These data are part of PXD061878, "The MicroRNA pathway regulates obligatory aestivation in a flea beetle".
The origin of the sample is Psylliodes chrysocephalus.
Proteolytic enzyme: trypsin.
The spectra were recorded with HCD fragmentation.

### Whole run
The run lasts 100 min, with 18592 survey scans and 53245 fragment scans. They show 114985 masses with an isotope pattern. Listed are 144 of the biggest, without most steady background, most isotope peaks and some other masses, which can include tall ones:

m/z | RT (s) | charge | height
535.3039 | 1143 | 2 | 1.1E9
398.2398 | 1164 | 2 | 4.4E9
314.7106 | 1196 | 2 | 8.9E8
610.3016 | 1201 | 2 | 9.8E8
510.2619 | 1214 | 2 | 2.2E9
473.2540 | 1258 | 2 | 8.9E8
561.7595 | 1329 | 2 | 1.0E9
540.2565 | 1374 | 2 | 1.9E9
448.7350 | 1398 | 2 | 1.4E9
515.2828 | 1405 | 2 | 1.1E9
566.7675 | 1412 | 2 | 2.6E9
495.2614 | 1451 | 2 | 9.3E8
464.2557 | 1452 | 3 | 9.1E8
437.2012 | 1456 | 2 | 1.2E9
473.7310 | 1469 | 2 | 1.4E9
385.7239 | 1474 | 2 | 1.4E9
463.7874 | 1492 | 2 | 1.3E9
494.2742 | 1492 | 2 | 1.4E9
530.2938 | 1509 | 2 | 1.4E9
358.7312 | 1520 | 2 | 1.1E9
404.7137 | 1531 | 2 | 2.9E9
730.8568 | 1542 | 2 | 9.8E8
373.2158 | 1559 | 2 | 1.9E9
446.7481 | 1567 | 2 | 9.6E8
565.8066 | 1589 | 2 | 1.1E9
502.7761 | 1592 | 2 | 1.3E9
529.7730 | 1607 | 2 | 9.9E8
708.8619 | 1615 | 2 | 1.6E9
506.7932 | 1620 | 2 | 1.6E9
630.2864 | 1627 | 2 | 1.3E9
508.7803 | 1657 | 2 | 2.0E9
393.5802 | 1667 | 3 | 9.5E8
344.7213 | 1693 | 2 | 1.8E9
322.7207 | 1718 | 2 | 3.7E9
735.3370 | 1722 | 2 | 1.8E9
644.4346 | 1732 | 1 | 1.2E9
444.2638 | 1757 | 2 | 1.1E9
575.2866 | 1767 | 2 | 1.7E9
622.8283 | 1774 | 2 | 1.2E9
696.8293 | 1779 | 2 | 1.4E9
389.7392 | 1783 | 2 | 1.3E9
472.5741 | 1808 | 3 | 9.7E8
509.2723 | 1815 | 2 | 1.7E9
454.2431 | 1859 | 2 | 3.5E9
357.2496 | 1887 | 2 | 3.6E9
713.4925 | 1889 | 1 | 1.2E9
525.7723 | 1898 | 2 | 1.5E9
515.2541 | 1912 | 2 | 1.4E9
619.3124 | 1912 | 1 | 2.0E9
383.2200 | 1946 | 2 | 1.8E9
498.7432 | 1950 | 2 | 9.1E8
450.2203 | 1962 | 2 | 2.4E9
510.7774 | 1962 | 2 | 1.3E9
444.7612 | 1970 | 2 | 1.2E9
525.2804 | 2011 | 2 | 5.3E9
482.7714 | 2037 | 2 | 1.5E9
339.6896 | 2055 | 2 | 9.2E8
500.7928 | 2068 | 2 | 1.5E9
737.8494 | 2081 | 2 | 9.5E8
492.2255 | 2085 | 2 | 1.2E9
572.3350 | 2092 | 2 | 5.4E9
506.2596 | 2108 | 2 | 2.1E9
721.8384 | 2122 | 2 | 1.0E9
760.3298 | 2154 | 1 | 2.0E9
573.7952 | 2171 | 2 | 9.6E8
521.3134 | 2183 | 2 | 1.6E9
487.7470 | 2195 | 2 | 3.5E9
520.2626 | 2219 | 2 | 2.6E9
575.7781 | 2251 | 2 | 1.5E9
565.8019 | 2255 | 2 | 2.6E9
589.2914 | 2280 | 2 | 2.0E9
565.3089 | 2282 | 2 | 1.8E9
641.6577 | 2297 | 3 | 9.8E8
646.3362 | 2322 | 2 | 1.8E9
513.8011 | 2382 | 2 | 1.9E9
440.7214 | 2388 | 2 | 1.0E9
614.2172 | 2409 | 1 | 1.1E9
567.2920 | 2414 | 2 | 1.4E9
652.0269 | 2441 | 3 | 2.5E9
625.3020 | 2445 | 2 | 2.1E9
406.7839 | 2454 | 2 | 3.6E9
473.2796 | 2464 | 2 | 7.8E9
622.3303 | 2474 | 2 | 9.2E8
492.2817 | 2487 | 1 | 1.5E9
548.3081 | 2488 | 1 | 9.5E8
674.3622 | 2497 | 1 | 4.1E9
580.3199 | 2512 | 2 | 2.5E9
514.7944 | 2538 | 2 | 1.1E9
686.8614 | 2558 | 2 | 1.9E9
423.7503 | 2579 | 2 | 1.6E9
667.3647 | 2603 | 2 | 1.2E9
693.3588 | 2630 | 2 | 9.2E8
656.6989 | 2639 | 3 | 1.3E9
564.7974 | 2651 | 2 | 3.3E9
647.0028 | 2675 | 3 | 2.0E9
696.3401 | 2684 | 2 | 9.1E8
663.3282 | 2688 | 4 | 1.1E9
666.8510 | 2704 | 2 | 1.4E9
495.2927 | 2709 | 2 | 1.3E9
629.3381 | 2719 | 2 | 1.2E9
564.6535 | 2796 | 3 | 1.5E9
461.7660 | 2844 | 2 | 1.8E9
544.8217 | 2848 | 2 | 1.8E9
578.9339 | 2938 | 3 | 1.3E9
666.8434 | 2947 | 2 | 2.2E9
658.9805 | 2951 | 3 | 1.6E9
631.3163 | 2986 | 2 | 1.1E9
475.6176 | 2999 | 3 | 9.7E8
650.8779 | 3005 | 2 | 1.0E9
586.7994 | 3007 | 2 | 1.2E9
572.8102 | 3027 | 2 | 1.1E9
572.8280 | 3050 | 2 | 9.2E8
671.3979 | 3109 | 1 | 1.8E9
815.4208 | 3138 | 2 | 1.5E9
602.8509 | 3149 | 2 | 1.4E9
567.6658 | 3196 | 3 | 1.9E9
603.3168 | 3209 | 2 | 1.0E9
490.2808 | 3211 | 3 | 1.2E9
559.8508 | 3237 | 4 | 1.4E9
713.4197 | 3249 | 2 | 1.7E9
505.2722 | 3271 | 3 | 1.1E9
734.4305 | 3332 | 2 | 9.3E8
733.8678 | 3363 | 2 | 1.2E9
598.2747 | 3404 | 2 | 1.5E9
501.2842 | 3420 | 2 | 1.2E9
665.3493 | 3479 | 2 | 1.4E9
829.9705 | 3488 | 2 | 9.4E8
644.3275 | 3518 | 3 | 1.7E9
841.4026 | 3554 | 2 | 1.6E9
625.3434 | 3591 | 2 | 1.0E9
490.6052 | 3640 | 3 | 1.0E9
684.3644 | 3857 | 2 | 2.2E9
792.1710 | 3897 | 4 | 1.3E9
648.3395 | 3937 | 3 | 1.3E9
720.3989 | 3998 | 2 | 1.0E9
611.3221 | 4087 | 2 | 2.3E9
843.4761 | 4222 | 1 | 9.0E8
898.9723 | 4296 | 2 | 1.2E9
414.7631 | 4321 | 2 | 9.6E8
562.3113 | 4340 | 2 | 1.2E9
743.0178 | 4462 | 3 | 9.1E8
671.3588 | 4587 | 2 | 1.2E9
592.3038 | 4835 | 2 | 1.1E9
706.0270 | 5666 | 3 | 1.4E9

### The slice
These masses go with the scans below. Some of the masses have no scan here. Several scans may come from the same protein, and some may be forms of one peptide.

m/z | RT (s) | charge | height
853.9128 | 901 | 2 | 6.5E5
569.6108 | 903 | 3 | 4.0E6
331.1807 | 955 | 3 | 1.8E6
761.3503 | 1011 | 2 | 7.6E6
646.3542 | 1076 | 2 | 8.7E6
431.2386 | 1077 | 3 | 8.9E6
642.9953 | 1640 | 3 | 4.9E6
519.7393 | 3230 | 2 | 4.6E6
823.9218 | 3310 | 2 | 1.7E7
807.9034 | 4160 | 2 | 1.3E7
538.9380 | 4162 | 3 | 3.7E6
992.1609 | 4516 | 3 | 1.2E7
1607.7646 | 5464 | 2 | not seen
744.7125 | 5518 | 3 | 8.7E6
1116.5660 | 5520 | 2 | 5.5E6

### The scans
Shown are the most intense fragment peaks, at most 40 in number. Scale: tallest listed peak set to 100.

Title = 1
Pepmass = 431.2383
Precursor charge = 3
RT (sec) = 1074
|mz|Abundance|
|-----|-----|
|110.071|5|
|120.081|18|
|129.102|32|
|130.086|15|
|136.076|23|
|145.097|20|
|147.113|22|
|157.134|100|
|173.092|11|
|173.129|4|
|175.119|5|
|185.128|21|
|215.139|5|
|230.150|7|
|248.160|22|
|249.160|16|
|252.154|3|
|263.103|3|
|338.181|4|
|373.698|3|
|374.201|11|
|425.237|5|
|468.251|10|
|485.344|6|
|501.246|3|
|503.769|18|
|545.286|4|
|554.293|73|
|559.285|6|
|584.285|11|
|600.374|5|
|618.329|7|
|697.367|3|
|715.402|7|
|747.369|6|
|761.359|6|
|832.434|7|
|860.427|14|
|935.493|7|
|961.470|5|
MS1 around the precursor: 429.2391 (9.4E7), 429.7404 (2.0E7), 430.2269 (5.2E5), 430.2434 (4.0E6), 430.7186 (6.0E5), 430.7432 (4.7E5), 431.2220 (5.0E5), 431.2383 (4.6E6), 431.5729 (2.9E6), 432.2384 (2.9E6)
Assignment: AITAGDRPYVTK
Match probability: 90%
Lower-ranked matches: none close
Protein: Spectrin alpha chain (PSYICH_LOCUS6512, A0A9P0G8J2)
Matched peaks: a2 = 157.134 | y10^2 = 554.293 | y1-H2O = 129.102 | Y immonium = 136.076 | y2 = 248.160 | y1 = 147.113 | b2 = 185.128 | internal TA-CO = 145.097 | y9^2 = 503.769 | y1-NH3 = 130.086 | internal TA = 173.092 | y8^2 = 468.251 | y8 = 935.493 | y2-H2O = 230.150 | precursor-H2O^3 = 425.237 | internal IT = 215.139 | y10-H2O^2 = 545.286

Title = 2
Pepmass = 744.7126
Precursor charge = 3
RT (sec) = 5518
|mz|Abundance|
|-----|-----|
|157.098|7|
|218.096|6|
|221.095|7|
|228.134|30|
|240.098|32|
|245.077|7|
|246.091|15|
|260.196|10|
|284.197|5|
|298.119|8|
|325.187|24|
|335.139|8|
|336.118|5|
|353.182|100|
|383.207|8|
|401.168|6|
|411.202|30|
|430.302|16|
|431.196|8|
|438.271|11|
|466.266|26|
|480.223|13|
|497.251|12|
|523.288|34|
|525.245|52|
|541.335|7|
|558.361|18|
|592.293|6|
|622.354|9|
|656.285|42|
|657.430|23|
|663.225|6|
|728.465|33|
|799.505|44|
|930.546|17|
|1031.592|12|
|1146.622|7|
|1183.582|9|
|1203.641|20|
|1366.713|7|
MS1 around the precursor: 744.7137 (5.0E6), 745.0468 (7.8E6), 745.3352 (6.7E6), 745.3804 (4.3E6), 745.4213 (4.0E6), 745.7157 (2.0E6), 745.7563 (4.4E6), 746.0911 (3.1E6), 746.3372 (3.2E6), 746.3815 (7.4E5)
Assignment: (pyro)-QQLLGVEDYGDTMAAVQGLLK
Match probability: 99%
Lower-ranked matches: none close
Protein: Spectrin alpha chain (PSYICH_LOCUS6512, A0A9P0G8J2)
Matched peaks: b3 = 353.182 | y8 = 799.505 | b5 = 523.288 | y7 = 728.465 | b2 = 240.098 | internal VQ = 228.134 | b4 = 466.266 | a3 = 325.187 | y6 = 657.430 | y12 = 1203.641 | y5 = 558.361 | y9 = 930.546 | y4 = 430.302 | y10 = 1031.592 | a4 = 438.271 | y2 = 260.196 | b6 = 622.354 | y5-NH3 = 541.335 | internal GV = 157.098 | y13 = 1366.713 | internal ED = 245.077 | y11 = 1146.622 | internal GVED = 401.168 | internal DYG = 336.118 | internal LLG = 284.197

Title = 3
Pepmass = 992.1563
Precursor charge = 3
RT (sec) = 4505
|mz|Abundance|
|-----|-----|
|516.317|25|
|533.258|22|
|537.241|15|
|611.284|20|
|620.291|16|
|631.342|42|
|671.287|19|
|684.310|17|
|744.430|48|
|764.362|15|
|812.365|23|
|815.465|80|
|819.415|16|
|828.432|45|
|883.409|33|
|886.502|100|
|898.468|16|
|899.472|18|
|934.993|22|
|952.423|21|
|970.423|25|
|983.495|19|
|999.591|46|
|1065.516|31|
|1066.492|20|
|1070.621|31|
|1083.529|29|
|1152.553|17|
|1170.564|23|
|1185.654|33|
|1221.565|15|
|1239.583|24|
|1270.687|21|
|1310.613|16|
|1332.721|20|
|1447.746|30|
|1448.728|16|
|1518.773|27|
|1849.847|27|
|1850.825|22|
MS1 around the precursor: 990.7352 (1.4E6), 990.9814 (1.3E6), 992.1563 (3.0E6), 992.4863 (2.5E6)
Assignment: EAHAQFQASLSSAQADFDALAALDQQIK
Match probability: 99%
Lower-ranked matches: none close
Protein: Spectrin alpha chain (PSYICH_LOCUS6512, A0A9P0G8J2)
Matched peaks: y8 = 886.502 | y7 = 815.465 | y6 = 744.430 | y9 = 999.591 | y5 = 631.342 | b8 = 883.409 | y11 = 1185.654 | b10-H2O = 1065.516 | y10 = 1070.621 | y13 = 1447.746 | b10 = 1083.529 | y14 = 1518.773 | y4 = 516.317 | b9 = 970.423 | b12-H2O = 1239.583 | b7 = 812.365 | b11 = 1170.564 | b10-H2O^2 = 533.258 | b9-H2O = 952.423 | y12 = 1332.721 | b10-NH3 = 1066.492 | b11-H2O = 1152.553 | b6 = 684.310 | b12-H2O^2 = 620.291 | b13-H2O = 1310.613 | b5 = 537.241 | b15^2 = 764.362 | b24-NH3^2 = 1221.565

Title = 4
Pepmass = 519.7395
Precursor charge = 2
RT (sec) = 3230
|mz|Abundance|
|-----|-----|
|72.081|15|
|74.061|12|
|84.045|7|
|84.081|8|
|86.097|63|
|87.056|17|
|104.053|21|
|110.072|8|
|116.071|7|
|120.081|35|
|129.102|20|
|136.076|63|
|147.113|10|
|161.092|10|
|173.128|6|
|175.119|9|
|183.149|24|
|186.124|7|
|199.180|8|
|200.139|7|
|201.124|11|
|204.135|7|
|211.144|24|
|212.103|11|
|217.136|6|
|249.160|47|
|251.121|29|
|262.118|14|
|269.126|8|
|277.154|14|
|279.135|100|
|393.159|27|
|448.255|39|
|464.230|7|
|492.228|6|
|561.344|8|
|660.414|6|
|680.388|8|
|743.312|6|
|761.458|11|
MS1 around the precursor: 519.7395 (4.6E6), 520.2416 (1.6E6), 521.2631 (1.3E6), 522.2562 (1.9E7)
Assignment: MFNVGPNPY
Match probability: 45%
Lower-ranked matches: anything else, 55%
Protein: Spectrin alpha chain (PSYICH_LOCUS6512, A0A9P0G8J2), if the peptide is right
Matched peaks: y2 = 279.135 | Y immonium = 136.076 | F immonium = 120.081 | a2 = 251.121 | b3 = 393.159 | M immonium = 104.053 | N immonium = 87.056 | V immonium = 72.081 | internal FN = 262.118 | internal PN = 212.103 | internal GPN = 269.126 | a4 = 464.230 | b7-NH3 = 743.312 | b4 = 492.228

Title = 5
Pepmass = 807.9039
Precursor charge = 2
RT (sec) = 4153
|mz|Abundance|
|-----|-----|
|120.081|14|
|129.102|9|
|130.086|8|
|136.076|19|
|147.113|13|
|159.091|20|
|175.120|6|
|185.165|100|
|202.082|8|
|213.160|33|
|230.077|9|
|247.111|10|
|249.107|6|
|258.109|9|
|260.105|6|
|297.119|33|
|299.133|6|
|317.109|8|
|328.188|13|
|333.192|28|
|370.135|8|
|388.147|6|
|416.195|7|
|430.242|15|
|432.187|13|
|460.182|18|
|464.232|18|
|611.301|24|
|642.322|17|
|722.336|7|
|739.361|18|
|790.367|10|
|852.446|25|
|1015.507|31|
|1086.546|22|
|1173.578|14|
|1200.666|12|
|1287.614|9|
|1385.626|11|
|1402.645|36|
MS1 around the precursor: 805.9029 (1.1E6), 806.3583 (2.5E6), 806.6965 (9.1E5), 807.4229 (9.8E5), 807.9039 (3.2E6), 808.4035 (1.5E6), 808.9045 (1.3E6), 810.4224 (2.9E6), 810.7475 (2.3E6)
Assignment: LVDNSAYLQFMWK
Match probability: 99%
Lower-ranked matches: none close
Protein: Spectrin alpha chain (PSYICH_LOCUS6512, A0A9P0G8J2)
Matched peaks: a2 = 185.165 | y11 = 1402.645 | b2 = 213.160 | y7 = 1015.507 | y2 = 333.192 | y6 = 852.446 | y4 = 611.301 | y8 = 1086.546 | W immonium = 159.091 | Y immonium = 136.076 | y5 = 739.361 | y3 = 464.232 | y9 = 1173.578 | F immonium = 120.081 | y1 = 147.113 | b3 = 328.188 | y11-NH3 = 1385.626 | y10 = 1287.614 | internal DN = 230.077 | y1-H2O = 129.102 | internal DNS = 317.109 | internal NS = 202.082 | y1-NH3 = 130.086 | y5-NH3 = 722.336 | internal DNSA = 388.147

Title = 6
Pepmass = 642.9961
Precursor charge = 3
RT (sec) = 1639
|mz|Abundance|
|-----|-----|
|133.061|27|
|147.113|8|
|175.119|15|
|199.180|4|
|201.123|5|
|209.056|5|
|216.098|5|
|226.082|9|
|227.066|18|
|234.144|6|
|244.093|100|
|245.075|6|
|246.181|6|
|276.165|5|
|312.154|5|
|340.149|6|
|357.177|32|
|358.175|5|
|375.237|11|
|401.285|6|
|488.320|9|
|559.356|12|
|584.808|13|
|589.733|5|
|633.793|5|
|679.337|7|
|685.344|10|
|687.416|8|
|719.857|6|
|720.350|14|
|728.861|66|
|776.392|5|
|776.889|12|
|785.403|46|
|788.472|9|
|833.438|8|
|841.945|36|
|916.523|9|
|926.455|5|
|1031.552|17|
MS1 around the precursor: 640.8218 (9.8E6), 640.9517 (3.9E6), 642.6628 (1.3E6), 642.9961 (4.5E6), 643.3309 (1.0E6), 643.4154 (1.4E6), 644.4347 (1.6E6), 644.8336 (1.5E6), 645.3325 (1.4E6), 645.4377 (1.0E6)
Assignment: DQLISSNHDQTQAIVTR as its M+1 isotope
Match probability: 99%
Lower-ranked matches: none close
Protein: Spectrin alpha chain (PSYICH_LOCUS6512, A0A9P0G8J2)
Matched peaks: b2 = 244.093 | y13^2 = 728.861 | y14^2 = 785.403 | y15^2 = 841.945 | b3 = 357.177 | b2-NH3 = 227.066 | y9 = 1031.552 | y1 = 175.119 | y13-NH3^2 = 720.350 | y10^2 = 584.808 | y5 = 559.356 | y14-NH3^2 = 776.889 | y3 = 375.237 | y12^2 = 685.344 | b2-H2O = 226.082 | y8 = 916.523 | y4 = 488.320 | y6 = 687.416 | y15-NH3^2 = 833.438 | b3-NH3 = 340.149 | y13-H2O^2 = 719.857 | internal IS = 201.123 | internal QTQ = 358.175 | y14-H2O^2 = 776.392 | a2 = 216.098 | y2 = 276.165

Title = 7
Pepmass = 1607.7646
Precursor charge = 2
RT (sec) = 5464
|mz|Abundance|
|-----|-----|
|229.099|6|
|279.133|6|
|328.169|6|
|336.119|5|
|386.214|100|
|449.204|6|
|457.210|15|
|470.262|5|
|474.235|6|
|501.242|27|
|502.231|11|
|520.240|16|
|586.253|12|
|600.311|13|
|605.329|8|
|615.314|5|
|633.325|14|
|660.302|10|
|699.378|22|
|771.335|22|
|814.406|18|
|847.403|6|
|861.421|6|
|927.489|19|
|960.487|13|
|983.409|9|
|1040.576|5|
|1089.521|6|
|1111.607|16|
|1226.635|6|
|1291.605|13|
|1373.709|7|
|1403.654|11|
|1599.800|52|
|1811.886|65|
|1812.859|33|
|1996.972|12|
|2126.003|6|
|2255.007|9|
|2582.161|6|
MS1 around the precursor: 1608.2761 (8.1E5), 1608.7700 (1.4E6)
Assignment: ALGYDLPMVEEGQPDPEFDAILDVVDPNR
Match probability: 99%
Lower-ranked matches: none close
Protein: Spectrin alpha chain (PSYICH_LOCUS6512, A0A9P0G8J2)
Matched peaks: y3 = 386.214 | y16 = 1811.886 | y14 = 1599.800 | y4 = 501.242 | y6 = 699.378 | y8 = 927.489 | y7 = 814.406 | y10 = 1111.607 | b5 = 520.240 | internal DLPM = 457.210 | b6 = 633.325 | b9 = 960.487 | y5 = 600.311 | y23^2 = 1291.605 | internal PMVEE = 586.253 | y18 = 1996.972 | b13 = 1403.654 | b5-H2O = 502.231 | a6 = 605.329 | y12 = 1373.709 | b8 = 861.421 | y19 = 2126.003 | internal PM = 229.099 | internal LGYD = 449.204 | y11 = 1226.635 | internal PMV = 328.169 | b10 = 1089.521 | internal GYD = 336.119 | y9 = 1040.576 | b6-H2O = 615.314

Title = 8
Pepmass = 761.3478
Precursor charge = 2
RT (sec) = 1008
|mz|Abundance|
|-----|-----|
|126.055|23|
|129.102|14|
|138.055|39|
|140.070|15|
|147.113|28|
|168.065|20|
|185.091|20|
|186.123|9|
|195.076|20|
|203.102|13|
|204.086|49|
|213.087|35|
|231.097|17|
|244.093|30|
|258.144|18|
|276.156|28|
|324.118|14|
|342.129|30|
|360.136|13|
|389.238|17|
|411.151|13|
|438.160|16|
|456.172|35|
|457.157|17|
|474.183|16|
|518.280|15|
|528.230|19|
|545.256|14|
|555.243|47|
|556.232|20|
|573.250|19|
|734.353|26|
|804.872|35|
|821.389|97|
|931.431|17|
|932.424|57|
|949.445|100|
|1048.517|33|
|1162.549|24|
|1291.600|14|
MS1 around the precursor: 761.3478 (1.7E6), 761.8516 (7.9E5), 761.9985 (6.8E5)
Assignment: ETENVQSSEEIEK
Match probability: 99%
Lower-ranked matches: none close
Protein: Spectrin alpha chain (PSYICH_LOCUS6512, A0A9P0G8J2)
Matched peaks: y8 = 949.445 | y7 = 821.389 | y8-NH3 = 932.424 | b5-H2O = 555.243 | b4-H2O = 456.172 | b2-H2O = 213.087 | y9 = 1048.517 | b3-H2O = 342.129 | internal EN = 244.093 | y1 = 147.113 | y2 = 276.156 | y6 = 734.353 | y10 = 1162.549 | b5-NH3 = 556.232 | b5 = 573.250 | y2-H2O = 258.144 | b4-NH3 = 457.157 | b2 = 231.097 | y3 = 389.238 | y8-H2O = 931.431 | b4 = 474.183 | y4 = 518.280 | y11 = 1291.600 | y1-H2O = 129.102 | a5 = 545.256 | a2 = 203.102 | b3 = 360.136

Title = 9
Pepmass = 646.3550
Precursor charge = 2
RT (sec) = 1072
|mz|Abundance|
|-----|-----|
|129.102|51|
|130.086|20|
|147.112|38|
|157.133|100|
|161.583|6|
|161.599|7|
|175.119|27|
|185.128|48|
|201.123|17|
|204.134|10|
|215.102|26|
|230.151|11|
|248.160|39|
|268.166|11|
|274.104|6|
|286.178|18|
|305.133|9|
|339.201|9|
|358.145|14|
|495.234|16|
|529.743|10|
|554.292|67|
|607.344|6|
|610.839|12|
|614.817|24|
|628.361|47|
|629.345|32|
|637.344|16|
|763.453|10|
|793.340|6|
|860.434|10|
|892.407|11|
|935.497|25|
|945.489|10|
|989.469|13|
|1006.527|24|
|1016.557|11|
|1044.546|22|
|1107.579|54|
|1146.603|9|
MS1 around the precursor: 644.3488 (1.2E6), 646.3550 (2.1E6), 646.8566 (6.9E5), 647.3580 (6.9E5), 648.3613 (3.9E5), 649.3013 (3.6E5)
Same neutral mass as scan 1, at another charge and at about the same time. Shared peaks include that scan's b2, y1, y2, y8 and y10^2.
Assignment: AITAGDRPYVTK
Match probability: 99%
Lower-ranked matches: none close
Protein: Spectrin alpha chain (PSYICH_LOCUS6512, A0A9P0G8J2)
Matched peaks: a2 = 157.133 | y10^2 = 554.292 | y10 = 1107.579 | y1-H2O = 129.102 | b2 = 185.128 | y2 = 248.160 | y1 = 147.112 | y8 = 935.497 | y9 = 1006.527 | b10 = 1044.546 | y1-NH3 = 130.086 | b3 = 286.178 | internal VT = 201.123 | precursor-H2O^2 = 637.344 | y11^2 = 610.839 | a10 = 1016.557 | b3-H2O = 268.166 | y2-H2O = 230.151 | b9 = 945.489 | y6 = 763.453 | b4-H2O = 339.201 | y5 = 607.344

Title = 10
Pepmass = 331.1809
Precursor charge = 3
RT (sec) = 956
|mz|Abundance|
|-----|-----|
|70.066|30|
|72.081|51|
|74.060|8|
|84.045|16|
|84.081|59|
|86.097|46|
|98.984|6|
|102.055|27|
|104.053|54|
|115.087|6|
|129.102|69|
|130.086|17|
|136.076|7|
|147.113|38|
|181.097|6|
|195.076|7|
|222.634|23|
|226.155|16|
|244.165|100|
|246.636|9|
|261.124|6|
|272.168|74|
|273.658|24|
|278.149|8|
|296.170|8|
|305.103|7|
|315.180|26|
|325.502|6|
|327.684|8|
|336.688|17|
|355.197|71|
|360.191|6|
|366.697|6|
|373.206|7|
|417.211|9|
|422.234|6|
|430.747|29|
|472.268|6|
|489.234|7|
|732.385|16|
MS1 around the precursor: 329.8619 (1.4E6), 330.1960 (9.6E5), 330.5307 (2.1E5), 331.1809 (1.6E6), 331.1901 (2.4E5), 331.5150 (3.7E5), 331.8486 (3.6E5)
Assignment: MKPYVEPK
Match probability: 95%
Lower-ranked matches: none close
Protein: Spectrin alpha chain (PSYICH_LOCUS6512, A0A9P0G8J2)
Matched peaks: y2 = 244.165 | y3-H2O = 355.197 | y1-H2O = 129.102 | K-NH3 immonium = 84.081 | M immonium = 104.053 | V immonium = 72.081 | y1 = 147.113 | P immonium = 70.066 | y7^2 = 430.747 | E immonium = 102.055 | y1-NH3 = 130.086 | y2-H2O = 226.155 | E-H2O immonium = 84.045 | y6 = 732.385 | y1^2 = 74.060 | Y immonium = 136.076 | internal PYVE = 489.234 | y3 = 373.206 | y7-NH3^2 = 422.234 | precursor-NH3^3 = 325.502 | y6^2 = 366.697 | internal PYV = 360.191 | y4 = 472.268 | internal PY = 261.124

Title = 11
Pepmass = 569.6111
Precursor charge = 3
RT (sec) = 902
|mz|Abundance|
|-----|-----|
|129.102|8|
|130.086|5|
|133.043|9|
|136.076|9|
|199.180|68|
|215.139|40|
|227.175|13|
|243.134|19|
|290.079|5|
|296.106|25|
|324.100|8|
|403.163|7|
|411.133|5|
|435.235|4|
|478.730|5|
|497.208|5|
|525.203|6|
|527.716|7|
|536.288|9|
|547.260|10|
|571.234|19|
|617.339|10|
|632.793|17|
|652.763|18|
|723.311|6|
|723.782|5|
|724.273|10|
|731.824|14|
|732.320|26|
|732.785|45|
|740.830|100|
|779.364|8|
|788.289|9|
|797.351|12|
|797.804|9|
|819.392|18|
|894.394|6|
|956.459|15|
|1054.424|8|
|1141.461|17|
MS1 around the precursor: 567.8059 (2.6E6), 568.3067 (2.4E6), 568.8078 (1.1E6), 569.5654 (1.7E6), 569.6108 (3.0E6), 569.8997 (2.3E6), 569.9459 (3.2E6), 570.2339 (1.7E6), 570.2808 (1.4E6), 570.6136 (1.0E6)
Assignment: LISEGNHHSDSINQR
Match probability: 90%
Lower-ranked matches: none close
Protein: Spectrin alpha chain (PSYICH_LOCUS6512, A0A9P0G8J2)
Matched peaks: y13^2 = 740.830 | a2 = 199.180 | y13-NH3^2 = 732.320 | y7 = 819.392 | y11^2 = 632.793 | y8 = 956.459 | y13-H2O^2 = 731.824 | b2 = 227.175 | y9^2 = 547.260 | y5 = 617.339 | y8^2 = 478.730

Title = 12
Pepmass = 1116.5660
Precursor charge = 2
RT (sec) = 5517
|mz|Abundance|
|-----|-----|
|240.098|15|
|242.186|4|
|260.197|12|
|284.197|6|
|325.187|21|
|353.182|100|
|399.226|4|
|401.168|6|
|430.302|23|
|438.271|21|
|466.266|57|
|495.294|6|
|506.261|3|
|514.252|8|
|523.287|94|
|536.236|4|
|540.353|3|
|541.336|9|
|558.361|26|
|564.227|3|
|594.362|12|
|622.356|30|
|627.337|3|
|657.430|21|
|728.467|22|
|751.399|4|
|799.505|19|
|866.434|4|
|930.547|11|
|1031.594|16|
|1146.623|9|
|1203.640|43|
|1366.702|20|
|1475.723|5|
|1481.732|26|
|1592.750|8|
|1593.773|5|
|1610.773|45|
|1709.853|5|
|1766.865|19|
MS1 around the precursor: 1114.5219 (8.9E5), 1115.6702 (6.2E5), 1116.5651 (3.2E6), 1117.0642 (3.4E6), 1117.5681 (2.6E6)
The same neutral mass as scan 2, in a different charge state and at about the same time. Shared peaks include that scan's y6, y7, y8, y9, y10, y11, y12 and y13.
Assignment: (pyro)-QQLLGVEDYGDTMAAVQGLLK
Match probability: 99%
Lower-ranked matches: none close
Protein: Spectrin alpha chain (PSYICH_LOCUS6512, A0A9P0G8J2)
Matched peaks: b3 = 353.182 | b5 = 523.287 | b4 = 466.266 | y15 = 1610.773 | y12 = 1203.640 | b6 = 622.356 | y5 = 558.361 | y14 = 1481.732 | y4 = 430.302 | y7 = 728.467 | a4 = 438.271 | a3 = 325.187 | y6 = 657.430 | y13 = 1366.702 | y8 = 799.505 | y17 = 1766.865 | y10 = 1031.594 | b2 = 240.098 | a6 = 594.362 | y2 = 260.197 | y9 = 930.547 | y11 = 1146.623 | y5-NH3 = 541.336 | y15-H2O = 1592.750 | internal GVED = 401.168 | a5 = 495.294 | internal LLG = 284.197 | y16 = 1709.853 | b7 = 751.399 | y2-H2O = 242.186 | b8 = 866.434 | internal LGVE = 399.226 | b5-NH3 = 506.261

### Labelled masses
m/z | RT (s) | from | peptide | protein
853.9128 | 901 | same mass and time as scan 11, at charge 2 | LISEGNHHSDSINQR | Spectrin alpha chain (A0A9P0G8J2)
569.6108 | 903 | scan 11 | LISEGNHHSDSINQR | Spectrin alpha chain (A0A9P0G8J2)
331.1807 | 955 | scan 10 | MKPYVEPK | Spectrin alpha chain (A0A9P0G8J2)
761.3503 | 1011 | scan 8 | ETENVQSSEEIEK | Spectrin alpha chain (A0A9P0G8J2)
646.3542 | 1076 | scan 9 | AITAGDRPYVTK | Spectrin alpha chain (A0A9P0G8J2)
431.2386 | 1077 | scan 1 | AITAGDRPYVTK | Spectrin alpha chain (A0A9P0G8J2)
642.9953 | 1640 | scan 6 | DQLISSNHDQTQAIVTR as its M+1 isotope | Spectrin alpha chain (A0A9P0G8J2)
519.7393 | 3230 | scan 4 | MFNVGPNPY (only a guess) | Spectrin alpha chain (A0A9P0G8J2), if the peptide is right
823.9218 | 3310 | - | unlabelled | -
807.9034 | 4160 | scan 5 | LVDNSAYLQFMWK | Spectrin alpha chain (A0A9P0G8J2)
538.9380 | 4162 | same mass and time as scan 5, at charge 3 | LVDNSAYLQFMWK | Spectrin alpha chain (A0A9P0G8J2)
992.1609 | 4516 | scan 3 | EAHAQFQASLSSAQADFDALAALDQQIK | Spectrin alpha chain (A0A9P0G8J2)
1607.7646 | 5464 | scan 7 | ALGYDLPMVEEGQPDPEFDAILDVVDPNR | Spectrin alpha chain (A0A9P0G8J2)
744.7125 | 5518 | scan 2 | (pyro)-QQLLGVEDYGDTMAAVQGLLK | Spectrin alpha chain (A0A9P0G8J2)
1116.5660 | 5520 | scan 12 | (pyro)-QQLLGVEDYGDTMAAVQGLLK | Spectrin alpha chain (A0A9P0G8J2)

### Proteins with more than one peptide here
- Scans 1, 2, 3, 5, 6, 7, 8, 9, 10, 11 and 12: 9 peptides of Spectrin alpha chain (PSYICH_LOCUS6512, A0A9P0G8J2). These scans cover residues 1838-1858, 1884-1898, 1920-1932, 1989-2005, 2079-2106, 2296-2324, 2341-2353, 2357-2368 and 2387-2394 of its 2415 residues. Scan 4 may belong here too.